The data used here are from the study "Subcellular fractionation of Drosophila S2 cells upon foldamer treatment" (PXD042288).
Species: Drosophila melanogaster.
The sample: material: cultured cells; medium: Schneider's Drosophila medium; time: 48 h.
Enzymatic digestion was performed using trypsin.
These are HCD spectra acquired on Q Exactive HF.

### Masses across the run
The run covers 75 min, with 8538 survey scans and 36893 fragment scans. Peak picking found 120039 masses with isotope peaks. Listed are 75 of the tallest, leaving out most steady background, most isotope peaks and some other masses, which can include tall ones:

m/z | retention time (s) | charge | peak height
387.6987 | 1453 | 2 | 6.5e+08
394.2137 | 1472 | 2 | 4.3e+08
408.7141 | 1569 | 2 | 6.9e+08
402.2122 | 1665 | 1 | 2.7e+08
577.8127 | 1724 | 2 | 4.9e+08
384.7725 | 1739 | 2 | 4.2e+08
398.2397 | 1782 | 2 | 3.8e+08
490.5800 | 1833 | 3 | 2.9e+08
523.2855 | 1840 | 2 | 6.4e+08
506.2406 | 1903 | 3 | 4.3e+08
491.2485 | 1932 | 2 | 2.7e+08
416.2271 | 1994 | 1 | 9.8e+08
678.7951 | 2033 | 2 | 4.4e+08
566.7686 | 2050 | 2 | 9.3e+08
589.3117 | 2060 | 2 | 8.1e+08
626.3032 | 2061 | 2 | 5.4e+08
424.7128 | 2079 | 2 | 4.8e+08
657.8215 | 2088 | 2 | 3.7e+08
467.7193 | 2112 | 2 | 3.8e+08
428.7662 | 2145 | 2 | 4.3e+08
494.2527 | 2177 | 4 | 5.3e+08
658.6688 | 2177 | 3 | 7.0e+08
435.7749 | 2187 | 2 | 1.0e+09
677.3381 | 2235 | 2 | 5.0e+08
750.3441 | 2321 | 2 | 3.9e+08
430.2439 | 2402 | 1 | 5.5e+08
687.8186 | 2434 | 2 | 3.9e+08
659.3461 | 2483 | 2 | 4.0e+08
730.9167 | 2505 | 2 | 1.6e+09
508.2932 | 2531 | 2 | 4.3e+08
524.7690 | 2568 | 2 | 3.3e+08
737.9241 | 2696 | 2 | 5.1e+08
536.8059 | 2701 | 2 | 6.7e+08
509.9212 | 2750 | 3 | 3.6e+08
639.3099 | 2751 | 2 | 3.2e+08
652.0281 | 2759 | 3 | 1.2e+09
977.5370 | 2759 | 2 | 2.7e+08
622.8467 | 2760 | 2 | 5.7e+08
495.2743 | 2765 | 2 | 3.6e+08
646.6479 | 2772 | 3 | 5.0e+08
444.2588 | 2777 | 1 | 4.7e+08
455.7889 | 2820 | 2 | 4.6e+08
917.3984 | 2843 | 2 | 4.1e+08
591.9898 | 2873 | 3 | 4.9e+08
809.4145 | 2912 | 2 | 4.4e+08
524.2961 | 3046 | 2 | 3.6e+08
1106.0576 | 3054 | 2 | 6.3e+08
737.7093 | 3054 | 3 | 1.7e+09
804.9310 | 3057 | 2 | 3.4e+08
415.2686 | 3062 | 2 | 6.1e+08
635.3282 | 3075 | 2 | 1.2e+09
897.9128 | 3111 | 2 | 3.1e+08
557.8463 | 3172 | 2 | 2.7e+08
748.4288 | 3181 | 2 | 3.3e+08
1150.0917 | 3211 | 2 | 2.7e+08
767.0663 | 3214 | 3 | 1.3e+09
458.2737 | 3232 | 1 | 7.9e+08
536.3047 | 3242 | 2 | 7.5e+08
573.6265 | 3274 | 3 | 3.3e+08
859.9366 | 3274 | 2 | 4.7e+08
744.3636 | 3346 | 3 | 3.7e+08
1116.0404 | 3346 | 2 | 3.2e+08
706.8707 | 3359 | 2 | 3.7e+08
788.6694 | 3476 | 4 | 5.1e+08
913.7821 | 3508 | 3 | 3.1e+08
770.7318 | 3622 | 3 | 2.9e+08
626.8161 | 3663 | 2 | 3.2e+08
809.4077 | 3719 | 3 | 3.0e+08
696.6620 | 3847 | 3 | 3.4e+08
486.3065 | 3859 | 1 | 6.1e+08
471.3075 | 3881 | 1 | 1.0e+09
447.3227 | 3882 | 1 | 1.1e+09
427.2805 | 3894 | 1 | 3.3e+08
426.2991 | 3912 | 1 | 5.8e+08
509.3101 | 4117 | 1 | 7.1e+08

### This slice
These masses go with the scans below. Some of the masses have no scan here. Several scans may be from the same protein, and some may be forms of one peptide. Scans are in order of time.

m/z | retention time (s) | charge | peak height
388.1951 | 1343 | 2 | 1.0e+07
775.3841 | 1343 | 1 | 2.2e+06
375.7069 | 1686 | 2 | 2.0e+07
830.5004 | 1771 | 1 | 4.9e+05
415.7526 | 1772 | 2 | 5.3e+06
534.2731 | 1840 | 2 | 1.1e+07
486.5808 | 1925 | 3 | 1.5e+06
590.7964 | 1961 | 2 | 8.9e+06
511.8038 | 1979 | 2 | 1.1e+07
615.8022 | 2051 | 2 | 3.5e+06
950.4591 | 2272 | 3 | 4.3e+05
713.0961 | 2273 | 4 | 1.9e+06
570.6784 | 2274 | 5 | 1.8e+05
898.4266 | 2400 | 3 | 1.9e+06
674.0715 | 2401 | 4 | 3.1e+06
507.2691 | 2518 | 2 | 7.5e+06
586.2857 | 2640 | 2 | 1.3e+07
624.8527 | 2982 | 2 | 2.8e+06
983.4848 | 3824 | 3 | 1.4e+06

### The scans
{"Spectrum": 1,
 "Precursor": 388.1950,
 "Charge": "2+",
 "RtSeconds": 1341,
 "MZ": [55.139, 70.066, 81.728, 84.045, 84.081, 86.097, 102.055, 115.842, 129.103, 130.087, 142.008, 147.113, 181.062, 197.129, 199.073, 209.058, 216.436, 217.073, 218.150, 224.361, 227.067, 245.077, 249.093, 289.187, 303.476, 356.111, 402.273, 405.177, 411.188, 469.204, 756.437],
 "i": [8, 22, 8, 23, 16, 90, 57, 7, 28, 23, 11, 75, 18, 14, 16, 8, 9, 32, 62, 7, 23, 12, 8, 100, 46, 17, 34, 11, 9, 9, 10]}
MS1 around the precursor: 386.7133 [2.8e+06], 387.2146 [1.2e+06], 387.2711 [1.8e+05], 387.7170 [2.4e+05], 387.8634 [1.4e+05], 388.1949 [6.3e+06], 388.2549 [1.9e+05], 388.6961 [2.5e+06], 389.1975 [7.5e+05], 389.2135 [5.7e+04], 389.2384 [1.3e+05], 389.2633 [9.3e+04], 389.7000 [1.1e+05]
Match: EDEIAAK
Probability correct: 99%
From: Large ribosomal subunit protein eL19 (RpL19, P36241)
Fragment matches: 289.187 = y3 | 86.097 = imm(L/I) | 147.113 = y1 | 218.150 = y2 | 102.055 = a1 | 402.273 = y4 | 129.103 = y1-H2O | 130.087 = y1-NH3 | 227.067 = b2-H2O | 84.045 = imm(E-H2O) | 356.111 = b3-H2O | 84.081 = imm(K-NH3) | 245.077 = b2

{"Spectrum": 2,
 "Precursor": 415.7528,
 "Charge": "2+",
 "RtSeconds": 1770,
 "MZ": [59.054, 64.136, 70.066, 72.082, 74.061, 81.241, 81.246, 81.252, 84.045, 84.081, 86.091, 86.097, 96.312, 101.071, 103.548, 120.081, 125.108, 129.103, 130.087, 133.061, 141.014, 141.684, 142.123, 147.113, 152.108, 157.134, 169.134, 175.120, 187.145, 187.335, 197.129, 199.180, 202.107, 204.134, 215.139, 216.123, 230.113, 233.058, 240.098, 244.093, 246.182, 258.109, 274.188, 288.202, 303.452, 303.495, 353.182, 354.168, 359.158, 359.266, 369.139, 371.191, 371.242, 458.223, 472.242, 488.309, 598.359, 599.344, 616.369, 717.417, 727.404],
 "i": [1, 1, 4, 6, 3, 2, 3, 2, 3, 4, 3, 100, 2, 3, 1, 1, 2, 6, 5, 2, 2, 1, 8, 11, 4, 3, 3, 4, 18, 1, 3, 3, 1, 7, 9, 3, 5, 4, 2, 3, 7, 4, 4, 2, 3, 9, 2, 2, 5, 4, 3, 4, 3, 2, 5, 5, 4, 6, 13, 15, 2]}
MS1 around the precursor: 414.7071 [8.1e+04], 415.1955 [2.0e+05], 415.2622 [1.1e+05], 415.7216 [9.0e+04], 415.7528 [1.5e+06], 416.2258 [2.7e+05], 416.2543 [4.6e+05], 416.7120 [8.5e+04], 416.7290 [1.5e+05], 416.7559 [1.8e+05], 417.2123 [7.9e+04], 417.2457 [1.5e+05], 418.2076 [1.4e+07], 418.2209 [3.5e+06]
Match: LTQEIVK
Probability correct: 99%
From: Queuosine 5'-phosphate N-glycosylase/hydrolase (Dmel\CG9752, Q9W2I2)
Fragment matches: 86.097 = imm(L/I) | 187.145 = a2 | 717.417 = y6 | 616.369 = y5 | 147.113 = y1 | 215.139 = b2 | 246.182 = y2 | 129.103 = y1-H2O | 599.344 = y5-NH3 | 72.082 = imm(V) | 359.158 = TQE internal | 488.309 = y4 | 230.113 = TQ internal | 472.242 = b4 | 130.087 = y1-NH3 | 84.081 = imm(K-NH3) | 359.266 = y3 | 371.191 = QEI internal | 258.109 = QE internal | 598.359 = y5-H2O | 101.071 = imm(Q) | 74.061 = imm(T) | 197.129 = b2-H2O | 84.045 = imm(E-H2O) | 353.182 = QEI-H2O internal | 240.098 = QE-H2O internal

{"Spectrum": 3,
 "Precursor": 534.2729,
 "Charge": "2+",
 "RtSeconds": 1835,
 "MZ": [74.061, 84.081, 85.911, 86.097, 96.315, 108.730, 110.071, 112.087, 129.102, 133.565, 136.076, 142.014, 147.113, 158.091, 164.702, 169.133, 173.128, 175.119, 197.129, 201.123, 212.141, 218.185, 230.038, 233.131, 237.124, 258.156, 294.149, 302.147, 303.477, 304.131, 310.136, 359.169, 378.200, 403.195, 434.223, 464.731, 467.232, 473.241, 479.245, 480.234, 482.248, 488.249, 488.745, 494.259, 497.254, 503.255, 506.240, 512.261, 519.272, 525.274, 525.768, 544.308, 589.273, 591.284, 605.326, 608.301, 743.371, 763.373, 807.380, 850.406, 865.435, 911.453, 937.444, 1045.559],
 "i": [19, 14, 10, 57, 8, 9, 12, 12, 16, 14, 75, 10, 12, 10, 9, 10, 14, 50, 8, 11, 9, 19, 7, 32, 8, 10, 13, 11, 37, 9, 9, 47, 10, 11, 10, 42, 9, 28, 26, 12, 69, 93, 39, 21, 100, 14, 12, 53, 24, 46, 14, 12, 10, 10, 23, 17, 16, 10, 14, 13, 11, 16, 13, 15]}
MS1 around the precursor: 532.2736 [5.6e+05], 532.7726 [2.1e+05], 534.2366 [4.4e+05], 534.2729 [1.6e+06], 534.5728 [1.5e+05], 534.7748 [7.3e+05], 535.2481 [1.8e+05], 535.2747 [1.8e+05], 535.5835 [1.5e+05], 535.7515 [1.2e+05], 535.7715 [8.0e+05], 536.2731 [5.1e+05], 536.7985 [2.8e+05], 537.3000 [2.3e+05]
Match: unknown

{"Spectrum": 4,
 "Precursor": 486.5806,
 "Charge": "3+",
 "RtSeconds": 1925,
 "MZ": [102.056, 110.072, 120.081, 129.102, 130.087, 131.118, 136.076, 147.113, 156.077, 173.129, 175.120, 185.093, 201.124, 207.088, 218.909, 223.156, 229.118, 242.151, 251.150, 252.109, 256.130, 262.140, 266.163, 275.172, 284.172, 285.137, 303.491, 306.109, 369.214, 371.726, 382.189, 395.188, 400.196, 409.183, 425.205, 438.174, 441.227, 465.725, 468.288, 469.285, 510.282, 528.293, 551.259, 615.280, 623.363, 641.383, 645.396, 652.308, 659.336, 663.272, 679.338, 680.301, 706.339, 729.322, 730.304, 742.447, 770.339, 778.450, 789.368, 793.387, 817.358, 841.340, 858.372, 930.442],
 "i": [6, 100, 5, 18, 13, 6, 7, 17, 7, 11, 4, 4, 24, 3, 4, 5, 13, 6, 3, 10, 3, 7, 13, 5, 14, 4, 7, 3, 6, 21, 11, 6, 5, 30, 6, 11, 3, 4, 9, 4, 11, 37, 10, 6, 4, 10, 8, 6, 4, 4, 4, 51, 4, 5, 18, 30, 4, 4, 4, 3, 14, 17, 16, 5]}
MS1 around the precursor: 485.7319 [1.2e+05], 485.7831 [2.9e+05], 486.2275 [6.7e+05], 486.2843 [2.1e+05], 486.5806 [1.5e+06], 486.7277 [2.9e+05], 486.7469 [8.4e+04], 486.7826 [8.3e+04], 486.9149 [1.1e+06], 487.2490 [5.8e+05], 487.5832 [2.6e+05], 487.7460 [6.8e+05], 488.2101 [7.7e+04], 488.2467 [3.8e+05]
Match: HNADLEHIPFHK
Probability correct: 99%
From: Queuosine 5'-phosphate N-glycosylase/hydrolase (Dmel\CG9752, Q9W2I2)
Fragment matches: 110.072 = imm(H) | 680.301 = b6 | 528.293 = y4 | 409.183 = b7++ | 201.124 = DL-CO internal | 129.102 = y1-H2O | 147.113 = y1 | 817.358 = b7 | 284.172 = y2 | 229.118 = DL internal | 266.163 = y2-H2O | 130.087 = y1-NH3 | 438.174 = b4 | 382.189 = PFH internal | 510.282 = y4-H2O | 252.109 = b2 | 641.383 = y5 | 551.259 = b5 | 102.056 = imm(E) | 652.308 = a6 | 930.442 = b8 | 223.156 = HI-CO internal | 120.081 = imm(F) | 663.272 = b6-NH3 | 465.725 = b8++ | 285.137 = FH internal | 789.368 = a7 | 251.150 = HI internal

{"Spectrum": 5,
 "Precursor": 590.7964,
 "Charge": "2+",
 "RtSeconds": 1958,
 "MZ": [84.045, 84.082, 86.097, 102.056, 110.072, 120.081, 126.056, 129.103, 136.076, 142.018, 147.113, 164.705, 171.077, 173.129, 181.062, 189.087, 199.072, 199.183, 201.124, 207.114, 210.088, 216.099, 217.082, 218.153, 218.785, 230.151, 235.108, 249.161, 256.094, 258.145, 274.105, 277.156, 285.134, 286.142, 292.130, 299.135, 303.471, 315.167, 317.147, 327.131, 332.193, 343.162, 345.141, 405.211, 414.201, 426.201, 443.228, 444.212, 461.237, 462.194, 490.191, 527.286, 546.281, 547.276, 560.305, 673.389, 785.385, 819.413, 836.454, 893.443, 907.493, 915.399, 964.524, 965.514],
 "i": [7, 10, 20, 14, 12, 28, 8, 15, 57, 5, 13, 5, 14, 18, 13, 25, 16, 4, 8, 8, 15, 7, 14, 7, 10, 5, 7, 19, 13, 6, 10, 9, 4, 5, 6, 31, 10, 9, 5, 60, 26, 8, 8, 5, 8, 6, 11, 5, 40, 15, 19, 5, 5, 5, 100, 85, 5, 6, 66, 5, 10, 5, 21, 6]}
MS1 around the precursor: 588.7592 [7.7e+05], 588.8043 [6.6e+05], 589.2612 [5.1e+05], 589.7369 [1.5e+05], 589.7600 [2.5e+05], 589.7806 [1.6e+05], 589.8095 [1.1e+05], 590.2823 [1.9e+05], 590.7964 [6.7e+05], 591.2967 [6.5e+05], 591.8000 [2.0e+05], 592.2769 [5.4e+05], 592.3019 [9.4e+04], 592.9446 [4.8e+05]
Match: ESGAYIVENAK
Probability correct: 99%
From: Queuosine 5'-phosphate N-glycosylase/hydrolase (Dmel\CG9752, Q9W2I2)
Fragment matches: 560.305 = y5 | 673.389 = y6 | 836.454 = y7 | 327.131 = b4-H2O | 136.076 = imm(Y) | 461.237 = y4 | 332.193 = y3 | 189.087 = a2 | 86.097 = imm(L/I) | 490.191 = b5-H2O | 249.161 = YI-CO internal | 199.072 = b2-H2O | 129.103 = y1-H2O | 102.056 = a1 | 217.082 = b2 | 147.113 = y1 | 256.094 = b3-H2O | 443.228 = y4-H2O | 84.082 = imm(K-NH3) | 907.493 = y8 | 274.105 = b3 | 277.156 = YI internal | 315.167 = y3-NH3 | 343.162 = VEN internal | 414.201 = VENA internal | 207.114 = AY-CO internal | 201.124 = y2-NH3 | 345.141 = b4 | 84.045 = imm(E-H2O) | 216.099 = SGA internal | 218.153 = y2 | 235.108 = AY internal | 292.130 = GAY internal | 317.147 = a4 | 405.211 = GAYI internal | 444.212 = y4-NH3

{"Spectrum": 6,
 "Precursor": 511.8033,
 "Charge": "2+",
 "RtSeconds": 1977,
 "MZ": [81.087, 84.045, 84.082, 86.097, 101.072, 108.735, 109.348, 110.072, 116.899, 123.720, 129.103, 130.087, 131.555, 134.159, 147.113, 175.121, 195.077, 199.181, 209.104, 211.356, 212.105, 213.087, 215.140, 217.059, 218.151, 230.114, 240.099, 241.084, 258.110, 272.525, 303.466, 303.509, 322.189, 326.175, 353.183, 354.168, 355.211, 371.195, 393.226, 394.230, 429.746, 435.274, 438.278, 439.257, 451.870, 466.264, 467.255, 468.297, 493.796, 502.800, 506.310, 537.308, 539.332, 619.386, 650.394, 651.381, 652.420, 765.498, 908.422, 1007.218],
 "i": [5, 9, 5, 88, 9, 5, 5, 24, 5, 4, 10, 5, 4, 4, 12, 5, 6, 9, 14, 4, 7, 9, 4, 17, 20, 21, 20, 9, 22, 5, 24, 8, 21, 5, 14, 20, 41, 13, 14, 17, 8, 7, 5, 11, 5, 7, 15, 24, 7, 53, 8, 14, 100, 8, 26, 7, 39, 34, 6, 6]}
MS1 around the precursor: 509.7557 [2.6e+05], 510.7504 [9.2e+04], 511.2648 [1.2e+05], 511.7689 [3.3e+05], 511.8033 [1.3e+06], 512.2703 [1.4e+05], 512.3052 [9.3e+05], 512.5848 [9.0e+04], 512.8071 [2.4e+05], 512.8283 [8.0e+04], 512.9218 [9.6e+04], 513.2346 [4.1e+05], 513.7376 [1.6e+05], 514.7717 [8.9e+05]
Match: QELIALHAK
Probability correct: 99%
From: Large ribosomal subunit protein eL19 (RpL19, P36241)
Fragment matches: 539.332 = y5 | 86.097 = imm(L/I) | 502.800 = precursor-H2O++ | 355.211 = y3 | 652.420 = y6 | 765.498 = y7 | 650.394 = b6-H2O | 468.297 = y4 | 110.072 = imm(H) | 258.110 = b2 | 230.114 = a2 | 322.189 = ALH internal | 354.168 = b3-NH3 | 218.151 = y2 | 240.099 = b2-H2O | 394.230 = b7-H2O++ | 467.255 = b4-NH3 | 537.308 = b5-H2O | 353.183 = b3-H2O | 393.226 = ALHA internal | 209.104 = HA internal | 371.195 = b3 | 147.113 = y1 | 439.257 = y8-NH3++ | 129.103 = y1-H2O | 101.072 = a1 | 241.084 = b2-NH3 | 84.045 = imm(E-H2O) | 429.746 = b8-H2O++ | 651.381 = b6-NH3 | 466.264 = b4-H2O | 435.274 = IALH internal | 84.082 = imm(K-NH3) | 130.087 = y1-NH3

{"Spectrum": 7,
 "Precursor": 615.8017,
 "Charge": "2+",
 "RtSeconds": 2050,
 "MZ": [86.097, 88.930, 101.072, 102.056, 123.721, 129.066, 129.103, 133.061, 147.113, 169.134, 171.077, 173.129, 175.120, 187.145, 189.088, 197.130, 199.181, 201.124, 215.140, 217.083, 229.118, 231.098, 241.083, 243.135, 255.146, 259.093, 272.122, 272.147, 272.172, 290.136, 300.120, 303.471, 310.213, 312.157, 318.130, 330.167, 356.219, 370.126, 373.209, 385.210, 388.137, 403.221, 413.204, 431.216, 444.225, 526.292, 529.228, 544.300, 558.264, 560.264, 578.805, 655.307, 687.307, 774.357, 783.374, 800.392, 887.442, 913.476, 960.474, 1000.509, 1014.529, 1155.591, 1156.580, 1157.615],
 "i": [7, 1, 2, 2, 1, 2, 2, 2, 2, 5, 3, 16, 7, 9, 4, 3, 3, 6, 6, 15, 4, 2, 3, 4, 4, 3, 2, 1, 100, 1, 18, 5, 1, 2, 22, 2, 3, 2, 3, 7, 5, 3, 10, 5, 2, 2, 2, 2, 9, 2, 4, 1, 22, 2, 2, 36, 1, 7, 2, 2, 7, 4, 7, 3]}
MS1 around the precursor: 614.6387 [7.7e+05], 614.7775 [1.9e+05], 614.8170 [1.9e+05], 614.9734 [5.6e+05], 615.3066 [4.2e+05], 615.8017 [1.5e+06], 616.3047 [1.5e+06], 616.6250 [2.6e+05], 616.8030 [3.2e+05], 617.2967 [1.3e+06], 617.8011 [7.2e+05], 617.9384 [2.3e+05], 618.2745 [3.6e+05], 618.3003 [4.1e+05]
Match: TDTILENGDPR
Probability correct: 99%
From: Queuosine 5'-phosphate N-glycosylase/hydrolase (Dmel\CG9752, Q9W2I2)
Fragment matches: 272.172 = y2 | 800.392 = y7 | 687.307 = y6 | 318.130 = b3 | 300.120 = b3-H2O | 217.083 = b2 | 413.204 = b4-H2O | 558.264 = y5 | 187.145 = TI-CO internal | 175.120 = y1 | 1014.529 = y9 | 913.476 = y8 | 86.097 = imm(L/I) | 215.140 = TI internal | 431.216 = b4 | 189.088 = a2 | 255.146 = y2-NH3 | 243.135 = LE internal | 403.221 = a4 | 356.219 = ILE internal | 197.130 = TI-H2O internal | 312.157 = DTI-H2O internal | 102.056 = imm(E) | 526.292 = b5-H2O | 444.225 = y4 | 544.300 = b5 | 330.167 = DTI internal | 290.136 = a3

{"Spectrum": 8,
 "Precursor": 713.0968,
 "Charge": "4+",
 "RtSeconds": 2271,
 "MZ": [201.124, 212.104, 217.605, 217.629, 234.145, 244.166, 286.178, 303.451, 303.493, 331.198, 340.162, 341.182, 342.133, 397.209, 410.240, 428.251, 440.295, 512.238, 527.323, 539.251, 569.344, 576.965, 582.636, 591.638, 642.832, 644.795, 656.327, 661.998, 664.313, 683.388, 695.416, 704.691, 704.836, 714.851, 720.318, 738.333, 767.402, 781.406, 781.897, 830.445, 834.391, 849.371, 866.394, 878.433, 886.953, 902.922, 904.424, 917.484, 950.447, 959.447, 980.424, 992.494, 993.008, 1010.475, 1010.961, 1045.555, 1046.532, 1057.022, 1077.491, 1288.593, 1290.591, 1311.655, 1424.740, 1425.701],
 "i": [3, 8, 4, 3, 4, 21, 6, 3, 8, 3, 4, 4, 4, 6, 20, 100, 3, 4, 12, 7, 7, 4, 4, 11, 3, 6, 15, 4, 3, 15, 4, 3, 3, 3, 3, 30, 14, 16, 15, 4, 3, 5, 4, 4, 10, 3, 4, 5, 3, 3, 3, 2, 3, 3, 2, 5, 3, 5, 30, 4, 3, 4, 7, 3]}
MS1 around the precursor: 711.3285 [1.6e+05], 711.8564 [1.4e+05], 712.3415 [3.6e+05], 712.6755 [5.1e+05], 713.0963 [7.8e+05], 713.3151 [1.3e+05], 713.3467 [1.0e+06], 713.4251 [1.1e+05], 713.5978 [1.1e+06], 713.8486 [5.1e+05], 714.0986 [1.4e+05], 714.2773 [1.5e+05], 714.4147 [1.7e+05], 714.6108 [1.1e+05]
Match: RIAVENFSQHELHPNPNQPEDYSK
Probability correct: 99%
From: Queuosine 5'-phosphate N-glycosylase/hydrolase (Dmel\CG9752, Q9W2I2)
Fragment matches: 1077.491 = y9 | 738.333 = y6 | 781.406 = b13++ | 683.388 = b6 | 656.327 = b11++ | 591.638 = b15+++ | 886.953 = b15++ | 212.104 = PN internal | 539.251 = y9++ | 1424.740 = b12 | 569.344 = b5 | 397.209 = y3 | 644.795 = y11++ | 1045.555 = b9 | 849.371 = y7-NH3 | 917.484 = b8 | 512.238 = y4 | 340.162 = PNQ internal | 866.394 = y7 | 342.133 = PED internal | 830.445 = b7 | 661.998 = b17+++ | 1311.655 = b11 | 1288.593 = y11 | 234.145 = y2 | 878.433 = b15-NH3++ | 980.424 = y8 | 1290.591 = y22++ | 902.922 = y15++ | 704.691 = b18+++ | 834.391 = y14++ | 1010.475 = y17++ | 440.295 = b4 | 720.318 = y6-H2O | 992.494 = b17++

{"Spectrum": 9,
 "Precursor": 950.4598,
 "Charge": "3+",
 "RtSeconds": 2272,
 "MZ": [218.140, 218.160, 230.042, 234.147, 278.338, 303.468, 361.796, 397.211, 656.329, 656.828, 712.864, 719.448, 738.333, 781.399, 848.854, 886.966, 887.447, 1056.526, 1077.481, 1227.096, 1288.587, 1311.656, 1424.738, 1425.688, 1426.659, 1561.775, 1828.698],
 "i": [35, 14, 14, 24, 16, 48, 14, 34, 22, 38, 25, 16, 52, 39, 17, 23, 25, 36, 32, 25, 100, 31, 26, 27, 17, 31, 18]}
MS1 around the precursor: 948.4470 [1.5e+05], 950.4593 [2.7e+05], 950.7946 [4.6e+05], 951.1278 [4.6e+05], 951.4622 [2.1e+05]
Same neutral mass as scan 8, in a different charge state and at about the same time. Recurring here: that scan's b11++, b12, b13++, y2, y3, y6, y9 and y11.
Match: RIAVENFSQHELHPNPNQPEDYSK
Probability correct: 90%
From: Queuosine 5'-phosphate N-glycosylase/hydrolase (Dmel\CG9752, Q9W2I2)
Fragment matches: 1288.587 = y11 | 738.333 = y6 | 781.399 = b13++ | 1056.526 = b18++ | 397.211 = y3 | 1077.481 = y9 | 1561.775 = b13 | 1311.656 = b11 | 1424.738 = b12 | 712.864 = b12++ | 1227.096 = b21++ | 234.147 = y2 | 656.329 = b11++

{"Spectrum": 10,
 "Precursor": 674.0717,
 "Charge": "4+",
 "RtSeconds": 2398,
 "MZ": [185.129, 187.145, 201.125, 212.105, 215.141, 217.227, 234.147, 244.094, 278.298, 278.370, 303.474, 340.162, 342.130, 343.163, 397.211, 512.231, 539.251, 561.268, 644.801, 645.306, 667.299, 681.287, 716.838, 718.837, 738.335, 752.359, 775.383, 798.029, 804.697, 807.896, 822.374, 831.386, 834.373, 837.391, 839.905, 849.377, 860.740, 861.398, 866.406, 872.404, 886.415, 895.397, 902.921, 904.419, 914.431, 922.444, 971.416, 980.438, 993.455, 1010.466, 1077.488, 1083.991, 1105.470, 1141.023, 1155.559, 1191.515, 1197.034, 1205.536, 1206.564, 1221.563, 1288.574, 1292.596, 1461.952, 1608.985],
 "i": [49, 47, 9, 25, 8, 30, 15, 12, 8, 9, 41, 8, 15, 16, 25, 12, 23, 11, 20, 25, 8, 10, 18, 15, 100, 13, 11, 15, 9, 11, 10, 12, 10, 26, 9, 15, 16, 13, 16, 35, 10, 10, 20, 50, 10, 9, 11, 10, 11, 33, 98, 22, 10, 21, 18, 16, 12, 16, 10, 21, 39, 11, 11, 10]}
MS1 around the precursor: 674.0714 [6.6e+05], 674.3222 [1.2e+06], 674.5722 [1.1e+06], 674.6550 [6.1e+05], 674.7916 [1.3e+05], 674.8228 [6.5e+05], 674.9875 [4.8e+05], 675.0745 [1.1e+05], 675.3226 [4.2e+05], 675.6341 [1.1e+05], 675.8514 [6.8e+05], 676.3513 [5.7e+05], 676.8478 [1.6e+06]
Against scan 9, this peptide measures about 156.10 Da lighter. The peaks in common include scan 9's y2, y3, y6, y9 and y11. Shifted by that mass: that scan's b11 to 1155.559 (b10 here).
Match: IAVENFSQHELHPNPNQPEDYSK
Probability correct: 99%
From: Queuosine 5'-phosphate N-glycosylase/hydrolase (Dmel\CG9752, Q9W2I2)
Fragment matches: 738.335 = y6 | 1077.488 = y9 | 185.129 = b2 | 1288.574 = y11 | 872.404 = b8-NH3 | 1010.466 = y17++ | 397.211 = y3 | 645.306 = y11++ isotope | 212.105 = PN internal | 539.251 = y9++ | 1083.991 = y18++ | 1221.563 = b21-H2O++ | 1141.023 = y19++ | 902.921 = y15++ | 644.801 = y11++ | 1155.559 = b10 | 860.740 = y22+++ | 343.163 = VEN internal | 866.406 = y7 | 1191.515 = y10 | 1205.536 = y20++ | 849.377 = y7-NH3 | 342.130 = PED internal | 234.147 = y2 | 244.094 = EN internal | 512.231 = y4 | 1197.034 = y20-NH3++ | 681.287 = PNQPED internal | 834.373 = y14++ | 980.438 = y8 | 914.431 = b16++ | 340.162 = PNQ internal

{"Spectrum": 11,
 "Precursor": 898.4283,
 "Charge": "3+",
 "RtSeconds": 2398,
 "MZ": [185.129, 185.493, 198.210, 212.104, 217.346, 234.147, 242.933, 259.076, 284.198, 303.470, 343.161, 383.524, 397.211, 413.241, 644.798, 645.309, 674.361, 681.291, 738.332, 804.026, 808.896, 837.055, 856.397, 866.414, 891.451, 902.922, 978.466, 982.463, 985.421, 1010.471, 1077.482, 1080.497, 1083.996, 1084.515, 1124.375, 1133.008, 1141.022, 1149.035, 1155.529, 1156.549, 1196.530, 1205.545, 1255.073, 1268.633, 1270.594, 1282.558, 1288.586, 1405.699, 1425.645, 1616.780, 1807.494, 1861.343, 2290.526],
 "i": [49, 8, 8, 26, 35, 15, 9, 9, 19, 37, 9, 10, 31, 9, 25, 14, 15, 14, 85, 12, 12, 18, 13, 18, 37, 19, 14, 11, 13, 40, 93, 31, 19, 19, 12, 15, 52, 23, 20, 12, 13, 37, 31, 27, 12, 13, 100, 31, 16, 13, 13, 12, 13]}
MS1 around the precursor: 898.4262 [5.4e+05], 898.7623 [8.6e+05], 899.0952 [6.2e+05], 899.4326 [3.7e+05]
Same neutral mass as scan 10, in a different charge state and at about the same time. The peaks in common include that scan's y9, y11, y11++, y15++, y17++, y18++, y19++ and y20++.
Match: IAVENFSQHELHPNPNQPEDYSK
Probability correct: 99%
From: Queuosine 5'-phosphate N-glycosylase/hydrolase (Dmel\CG9752, Q9W2I2)
Fragment matches: 1288.586 = y11 | 1077.482 = y9 | 738.332 = y6 | 1141.022 = y19++ | 185.129 = b2 | 1010.471 = y17++ | 1205.545 = y20++ | 397.211 = y3 | 1255.073 = y21++ | 1405.699 = b12 | 1268.633 = b11 | 212.104 = PN internal | 644.798 = y11++ | 1149.035 = b20++ | 284.198 = b3 | 1083.996 = y18++ | 902.922 = y15++ | 837.055 = y21+++ | 1425.645 = y12 | 674.361 = b6 | 234.147 = y2 | 681.291 = PNQPED internal | 978.466 = b17++ | 1616.780 = b14 | 1196.530 = y20-H2O++ | 808.896 = b14++ | 1270.594 = y11-H2O | 804.026 = y20+++ | 413.241 = b4 | 343.161 = VEN internal

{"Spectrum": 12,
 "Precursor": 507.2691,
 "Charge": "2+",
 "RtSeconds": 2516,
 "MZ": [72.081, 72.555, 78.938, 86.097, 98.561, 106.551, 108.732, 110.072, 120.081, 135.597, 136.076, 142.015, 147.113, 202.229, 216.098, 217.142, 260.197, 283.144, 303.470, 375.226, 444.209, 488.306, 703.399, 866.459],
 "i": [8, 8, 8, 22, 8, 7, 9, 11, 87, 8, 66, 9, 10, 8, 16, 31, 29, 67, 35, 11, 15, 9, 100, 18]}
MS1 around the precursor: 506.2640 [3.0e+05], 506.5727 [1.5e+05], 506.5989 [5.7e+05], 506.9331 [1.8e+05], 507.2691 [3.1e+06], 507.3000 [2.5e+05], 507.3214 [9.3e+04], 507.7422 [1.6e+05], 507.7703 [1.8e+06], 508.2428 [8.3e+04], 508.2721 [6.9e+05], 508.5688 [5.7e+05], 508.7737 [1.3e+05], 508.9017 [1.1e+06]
Match: FYSQIDLK
Probability correct: 99%
From: Queuosine 5'-phosphate N-glycosylase/hydrolase (Dmel\CG9752, Q9W2I2)
Fragment matches: 703.399 = y6 | 120.081 = imm(F) | 283.144 = a2 | 136.076 = imm(Y) | 260.197 = y2 | 86.097 = imm(L/I) | 866.459 = y7 | 216.098 = SQ internal | 444.209 = SQID internal | 375.226 = y3 | 147.113 = y1 | 488.306 = y4

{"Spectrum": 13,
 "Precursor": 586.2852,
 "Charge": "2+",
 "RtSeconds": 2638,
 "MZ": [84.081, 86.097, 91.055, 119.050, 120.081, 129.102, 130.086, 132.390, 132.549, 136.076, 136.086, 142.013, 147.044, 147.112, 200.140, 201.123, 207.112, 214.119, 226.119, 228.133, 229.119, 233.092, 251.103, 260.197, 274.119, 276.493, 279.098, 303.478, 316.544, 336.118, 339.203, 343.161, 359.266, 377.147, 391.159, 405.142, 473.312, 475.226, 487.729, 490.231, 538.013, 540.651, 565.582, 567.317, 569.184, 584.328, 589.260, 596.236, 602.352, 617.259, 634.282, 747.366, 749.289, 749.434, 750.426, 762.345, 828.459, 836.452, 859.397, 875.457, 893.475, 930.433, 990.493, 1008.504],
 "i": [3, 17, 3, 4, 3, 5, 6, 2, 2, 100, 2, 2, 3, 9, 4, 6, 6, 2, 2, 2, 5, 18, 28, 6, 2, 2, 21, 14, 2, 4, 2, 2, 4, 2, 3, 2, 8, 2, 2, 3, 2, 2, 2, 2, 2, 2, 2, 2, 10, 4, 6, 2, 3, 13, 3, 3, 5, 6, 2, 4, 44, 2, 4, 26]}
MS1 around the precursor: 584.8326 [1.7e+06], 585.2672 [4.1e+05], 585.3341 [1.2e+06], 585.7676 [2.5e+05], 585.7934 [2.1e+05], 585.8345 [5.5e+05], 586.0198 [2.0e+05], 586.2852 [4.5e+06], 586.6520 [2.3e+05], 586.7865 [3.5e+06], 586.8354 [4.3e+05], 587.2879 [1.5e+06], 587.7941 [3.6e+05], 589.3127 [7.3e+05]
Match: YDGSFENVIK
Probability correct: 99%
From: Queuosine 5'-phosphate N-glycosylase/hydrolase (Dmel\CG9752, Q9W2I2)
Fragment matches: 136.076 = imm(Y) | 893.475 = y8 | 251.103 = a2 | 1008.504 = y9 | 279.098 = b2 | 86.097 = imm(L/I) | 602.352 = y5 | 147.112 = y1 | 473.312 = y4 | 836.452 = y7 | 130.086 = y1-NH3 | 260.197 = y2 | 129.102 = y1-H2O | 336.118 = b3 | 359.266 = y3 | 990.493 = y9-H2O | 875.457 = y8-H2O | 490.231 = FENV internal | 391.159 = FEN internal | 120.081 = imm(F) | 84.081 = imm(K-NH3) | 343.161 = ENV internal | 405.142 = b4-H2O | 214.119 = NV internal

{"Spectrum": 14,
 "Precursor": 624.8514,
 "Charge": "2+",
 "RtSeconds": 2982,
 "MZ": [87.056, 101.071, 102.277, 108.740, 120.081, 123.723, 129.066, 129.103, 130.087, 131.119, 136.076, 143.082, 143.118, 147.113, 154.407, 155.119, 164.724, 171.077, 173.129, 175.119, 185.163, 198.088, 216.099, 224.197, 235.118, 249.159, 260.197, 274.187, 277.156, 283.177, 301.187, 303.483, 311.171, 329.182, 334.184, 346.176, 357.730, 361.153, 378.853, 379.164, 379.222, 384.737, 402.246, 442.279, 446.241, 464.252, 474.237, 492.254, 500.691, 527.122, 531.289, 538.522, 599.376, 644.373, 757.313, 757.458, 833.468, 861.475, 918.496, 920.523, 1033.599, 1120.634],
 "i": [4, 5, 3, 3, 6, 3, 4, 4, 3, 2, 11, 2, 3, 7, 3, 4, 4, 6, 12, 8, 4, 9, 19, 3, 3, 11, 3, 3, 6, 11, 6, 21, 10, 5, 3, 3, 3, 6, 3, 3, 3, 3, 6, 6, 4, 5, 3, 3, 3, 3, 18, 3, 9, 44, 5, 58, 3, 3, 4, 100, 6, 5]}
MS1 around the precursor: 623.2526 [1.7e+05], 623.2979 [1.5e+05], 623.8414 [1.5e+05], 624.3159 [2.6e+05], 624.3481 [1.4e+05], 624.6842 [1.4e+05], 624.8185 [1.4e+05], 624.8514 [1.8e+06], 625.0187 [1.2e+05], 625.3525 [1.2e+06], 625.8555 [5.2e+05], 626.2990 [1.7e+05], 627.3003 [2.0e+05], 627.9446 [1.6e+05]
Match: GASIYIIEQVR
Probability correct: 99%
From: Queuosine 5'-phosphate N-glycosylase/hydrolase (Dmel\CG9752, Q9W2I2)
Fragment matches: 920.523 = y7 | 757.458 = y6 | 644.373 = y5 | 216.099 = b3 | 531.289 = y4 | 136.076 = imm(Y) | 249.159 = IY-CO internal | 311.171 = b4-H2O | 198.088 = b3-H2O | 175.119 = y1 | 301.187 = a4 | 1033.599 = y8 | 402.246 = y3 | 277.156 = IY internal | 101.071 = a2 | 464.252 = a5 | 329.182 = b4 | 1120.634 = y9 | 129.066 = b2 | 492.254 = b5 | 474.237 = b5-H2O | 274.187 = y2

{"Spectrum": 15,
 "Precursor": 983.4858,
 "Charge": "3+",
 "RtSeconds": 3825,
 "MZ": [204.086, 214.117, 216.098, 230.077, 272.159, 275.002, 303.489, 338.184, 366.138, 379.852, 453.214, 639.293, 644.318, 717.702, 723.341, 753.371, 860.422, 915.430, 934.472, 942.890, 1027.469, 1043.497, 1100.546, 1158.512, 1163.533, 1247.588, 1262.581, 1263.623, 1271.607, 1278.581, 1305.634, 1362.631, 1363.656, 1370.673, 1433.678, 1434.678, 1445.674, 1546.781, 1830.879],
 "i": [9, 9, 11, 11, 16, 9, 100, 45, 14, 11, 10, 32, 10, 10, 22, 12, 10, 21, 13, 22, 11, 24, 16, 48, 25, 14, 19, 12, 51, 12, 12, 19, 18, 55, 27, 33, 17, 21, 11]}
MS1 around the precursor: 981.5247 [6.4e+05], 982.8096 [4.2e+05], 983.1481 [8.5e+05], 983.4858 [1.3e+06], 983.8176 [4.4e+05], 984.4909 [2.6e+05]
Match: EQHPEISLDNVNSIVIDQYLWDYR as its M+2 isotope
Probability correct: 90%
From: Queuosine 5'-phosphate N-glycosylase/hydrolase (Dmel\CG9752, Q9W2I2)
Fragment matches: 1370.673 = y10 | 1271.607 = y9 | 1158.512 = y8 | 338.184 = y2 | 639.293 = y4 | 1163.533 = b10 | 1043.497 = y7 | 723.341 = b13-H2O++ | 915.430 = y6 | 1262.581 = b11 | 1445.674 = b13-H2O | 934.472 = b8 | 230.077 = DN internal | 453.214 = y3 | 214.117 = NV internal

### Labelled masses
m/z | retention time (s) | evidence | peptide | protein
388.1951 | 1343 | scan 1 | EDEIAAK | RpL19
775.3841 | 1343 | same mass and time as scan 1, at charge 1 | EDEIAAK | RpL19
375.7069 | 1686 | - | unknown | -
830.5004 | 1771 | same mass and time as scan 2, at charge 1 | LTQEIVK | Queuosine 5'-phosphate N-glycosylase/hydrolase (Q9W2I2)
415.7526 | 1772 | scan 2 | LTQEIVK | Queuosine 5'-phosphate N-glycosylase/hydrolase (Q9W2I2)
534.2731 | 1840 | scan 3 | unknown | -
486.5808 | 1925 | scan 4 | HNADLEHIPFHK | Queuosine 5'-phosphate N-glycosylase/hydrolase (Q9W2I2)
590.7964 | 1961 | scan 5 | ESGAYIVENAK | Queuosine 5'-phosphate N-glycosylase/hydrolase (Q9W2I2)
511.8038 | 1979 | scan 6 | QELIALHAK | RpL19
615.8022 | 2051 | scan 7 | TDTILENGDPR | Queuosine 5'-phosphate N-glycosylase/hydrolase (Q9W2I2)
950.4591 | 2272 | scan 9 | RIAVENFSQHELHPNPNQPEDYSK | Queuosine 5'-phosphate N-glycosylase/hydrolase (Q9W2I2)
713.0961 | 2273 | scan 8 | RIAVENFSQHELHPNPNQPEDYSK | Queuosine 5'-phosphate N-glycosylase/hydrolase (Q9W2I2)
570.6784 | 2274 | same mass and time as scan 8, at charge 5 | RIAVENFSQHELHPNPNQPEDYSK | Queuosine 5'-phosphate N-glycosylase/hydrolase (Q9W2I2)
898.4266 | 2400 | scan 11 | IAVENFSQHELHPNPNQPEDYSK | Queuosine 5'-phosphate N-glycosylase/hydrolase (Q9W2I2)
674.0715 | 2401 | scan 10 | IAVENFSQHELHPNPNQPEDYSK | Queuosine 5'-phosphate N-glycosylase/hydrolase (Q9W2I2)
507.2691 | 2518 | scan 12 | FYSQIDLK | Queuosine 5'-phosphate N-glycosylase/hydrolase (Q9W2I2)
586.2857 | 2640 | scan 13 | YDGSFENVIK | Queuosine 5'-phosphate N-glycosylase/hydrolase (Q9W2I2)
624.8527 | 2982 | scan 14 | GASIYIIEQVR | Queuosine 5'-phosphate N-glycosylase/hydrolase (Q9W2I2)
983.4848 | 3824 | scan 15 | EQHPEISLDNVNSIVIDQYLWDYR as its M+2 isotope | Queuosine 5'-phosphate N-glycosylase/hydrolase (Q9W2I2)

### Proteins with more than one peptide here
- Scans 1 and 6: 2 peptides of Large ribosomal subunit protein eL19 (RpL19, P36241). These scans cover residues 182-197 of its 203 residues.
- Scans 2, 4, 5, 7, 8, 9, 10, 11, 12, 13, 14 and 15: 10 peptides of Queuosine 5'-phosphate N-glycosylase/hydrolase (Dmel\CG9752, Q9W2I2). These scans cover residues 10-20, 32-38, 44-67, 121-128, 164-173, 265-275, 281-291, 300-323 and 326-337 of its 343 residues.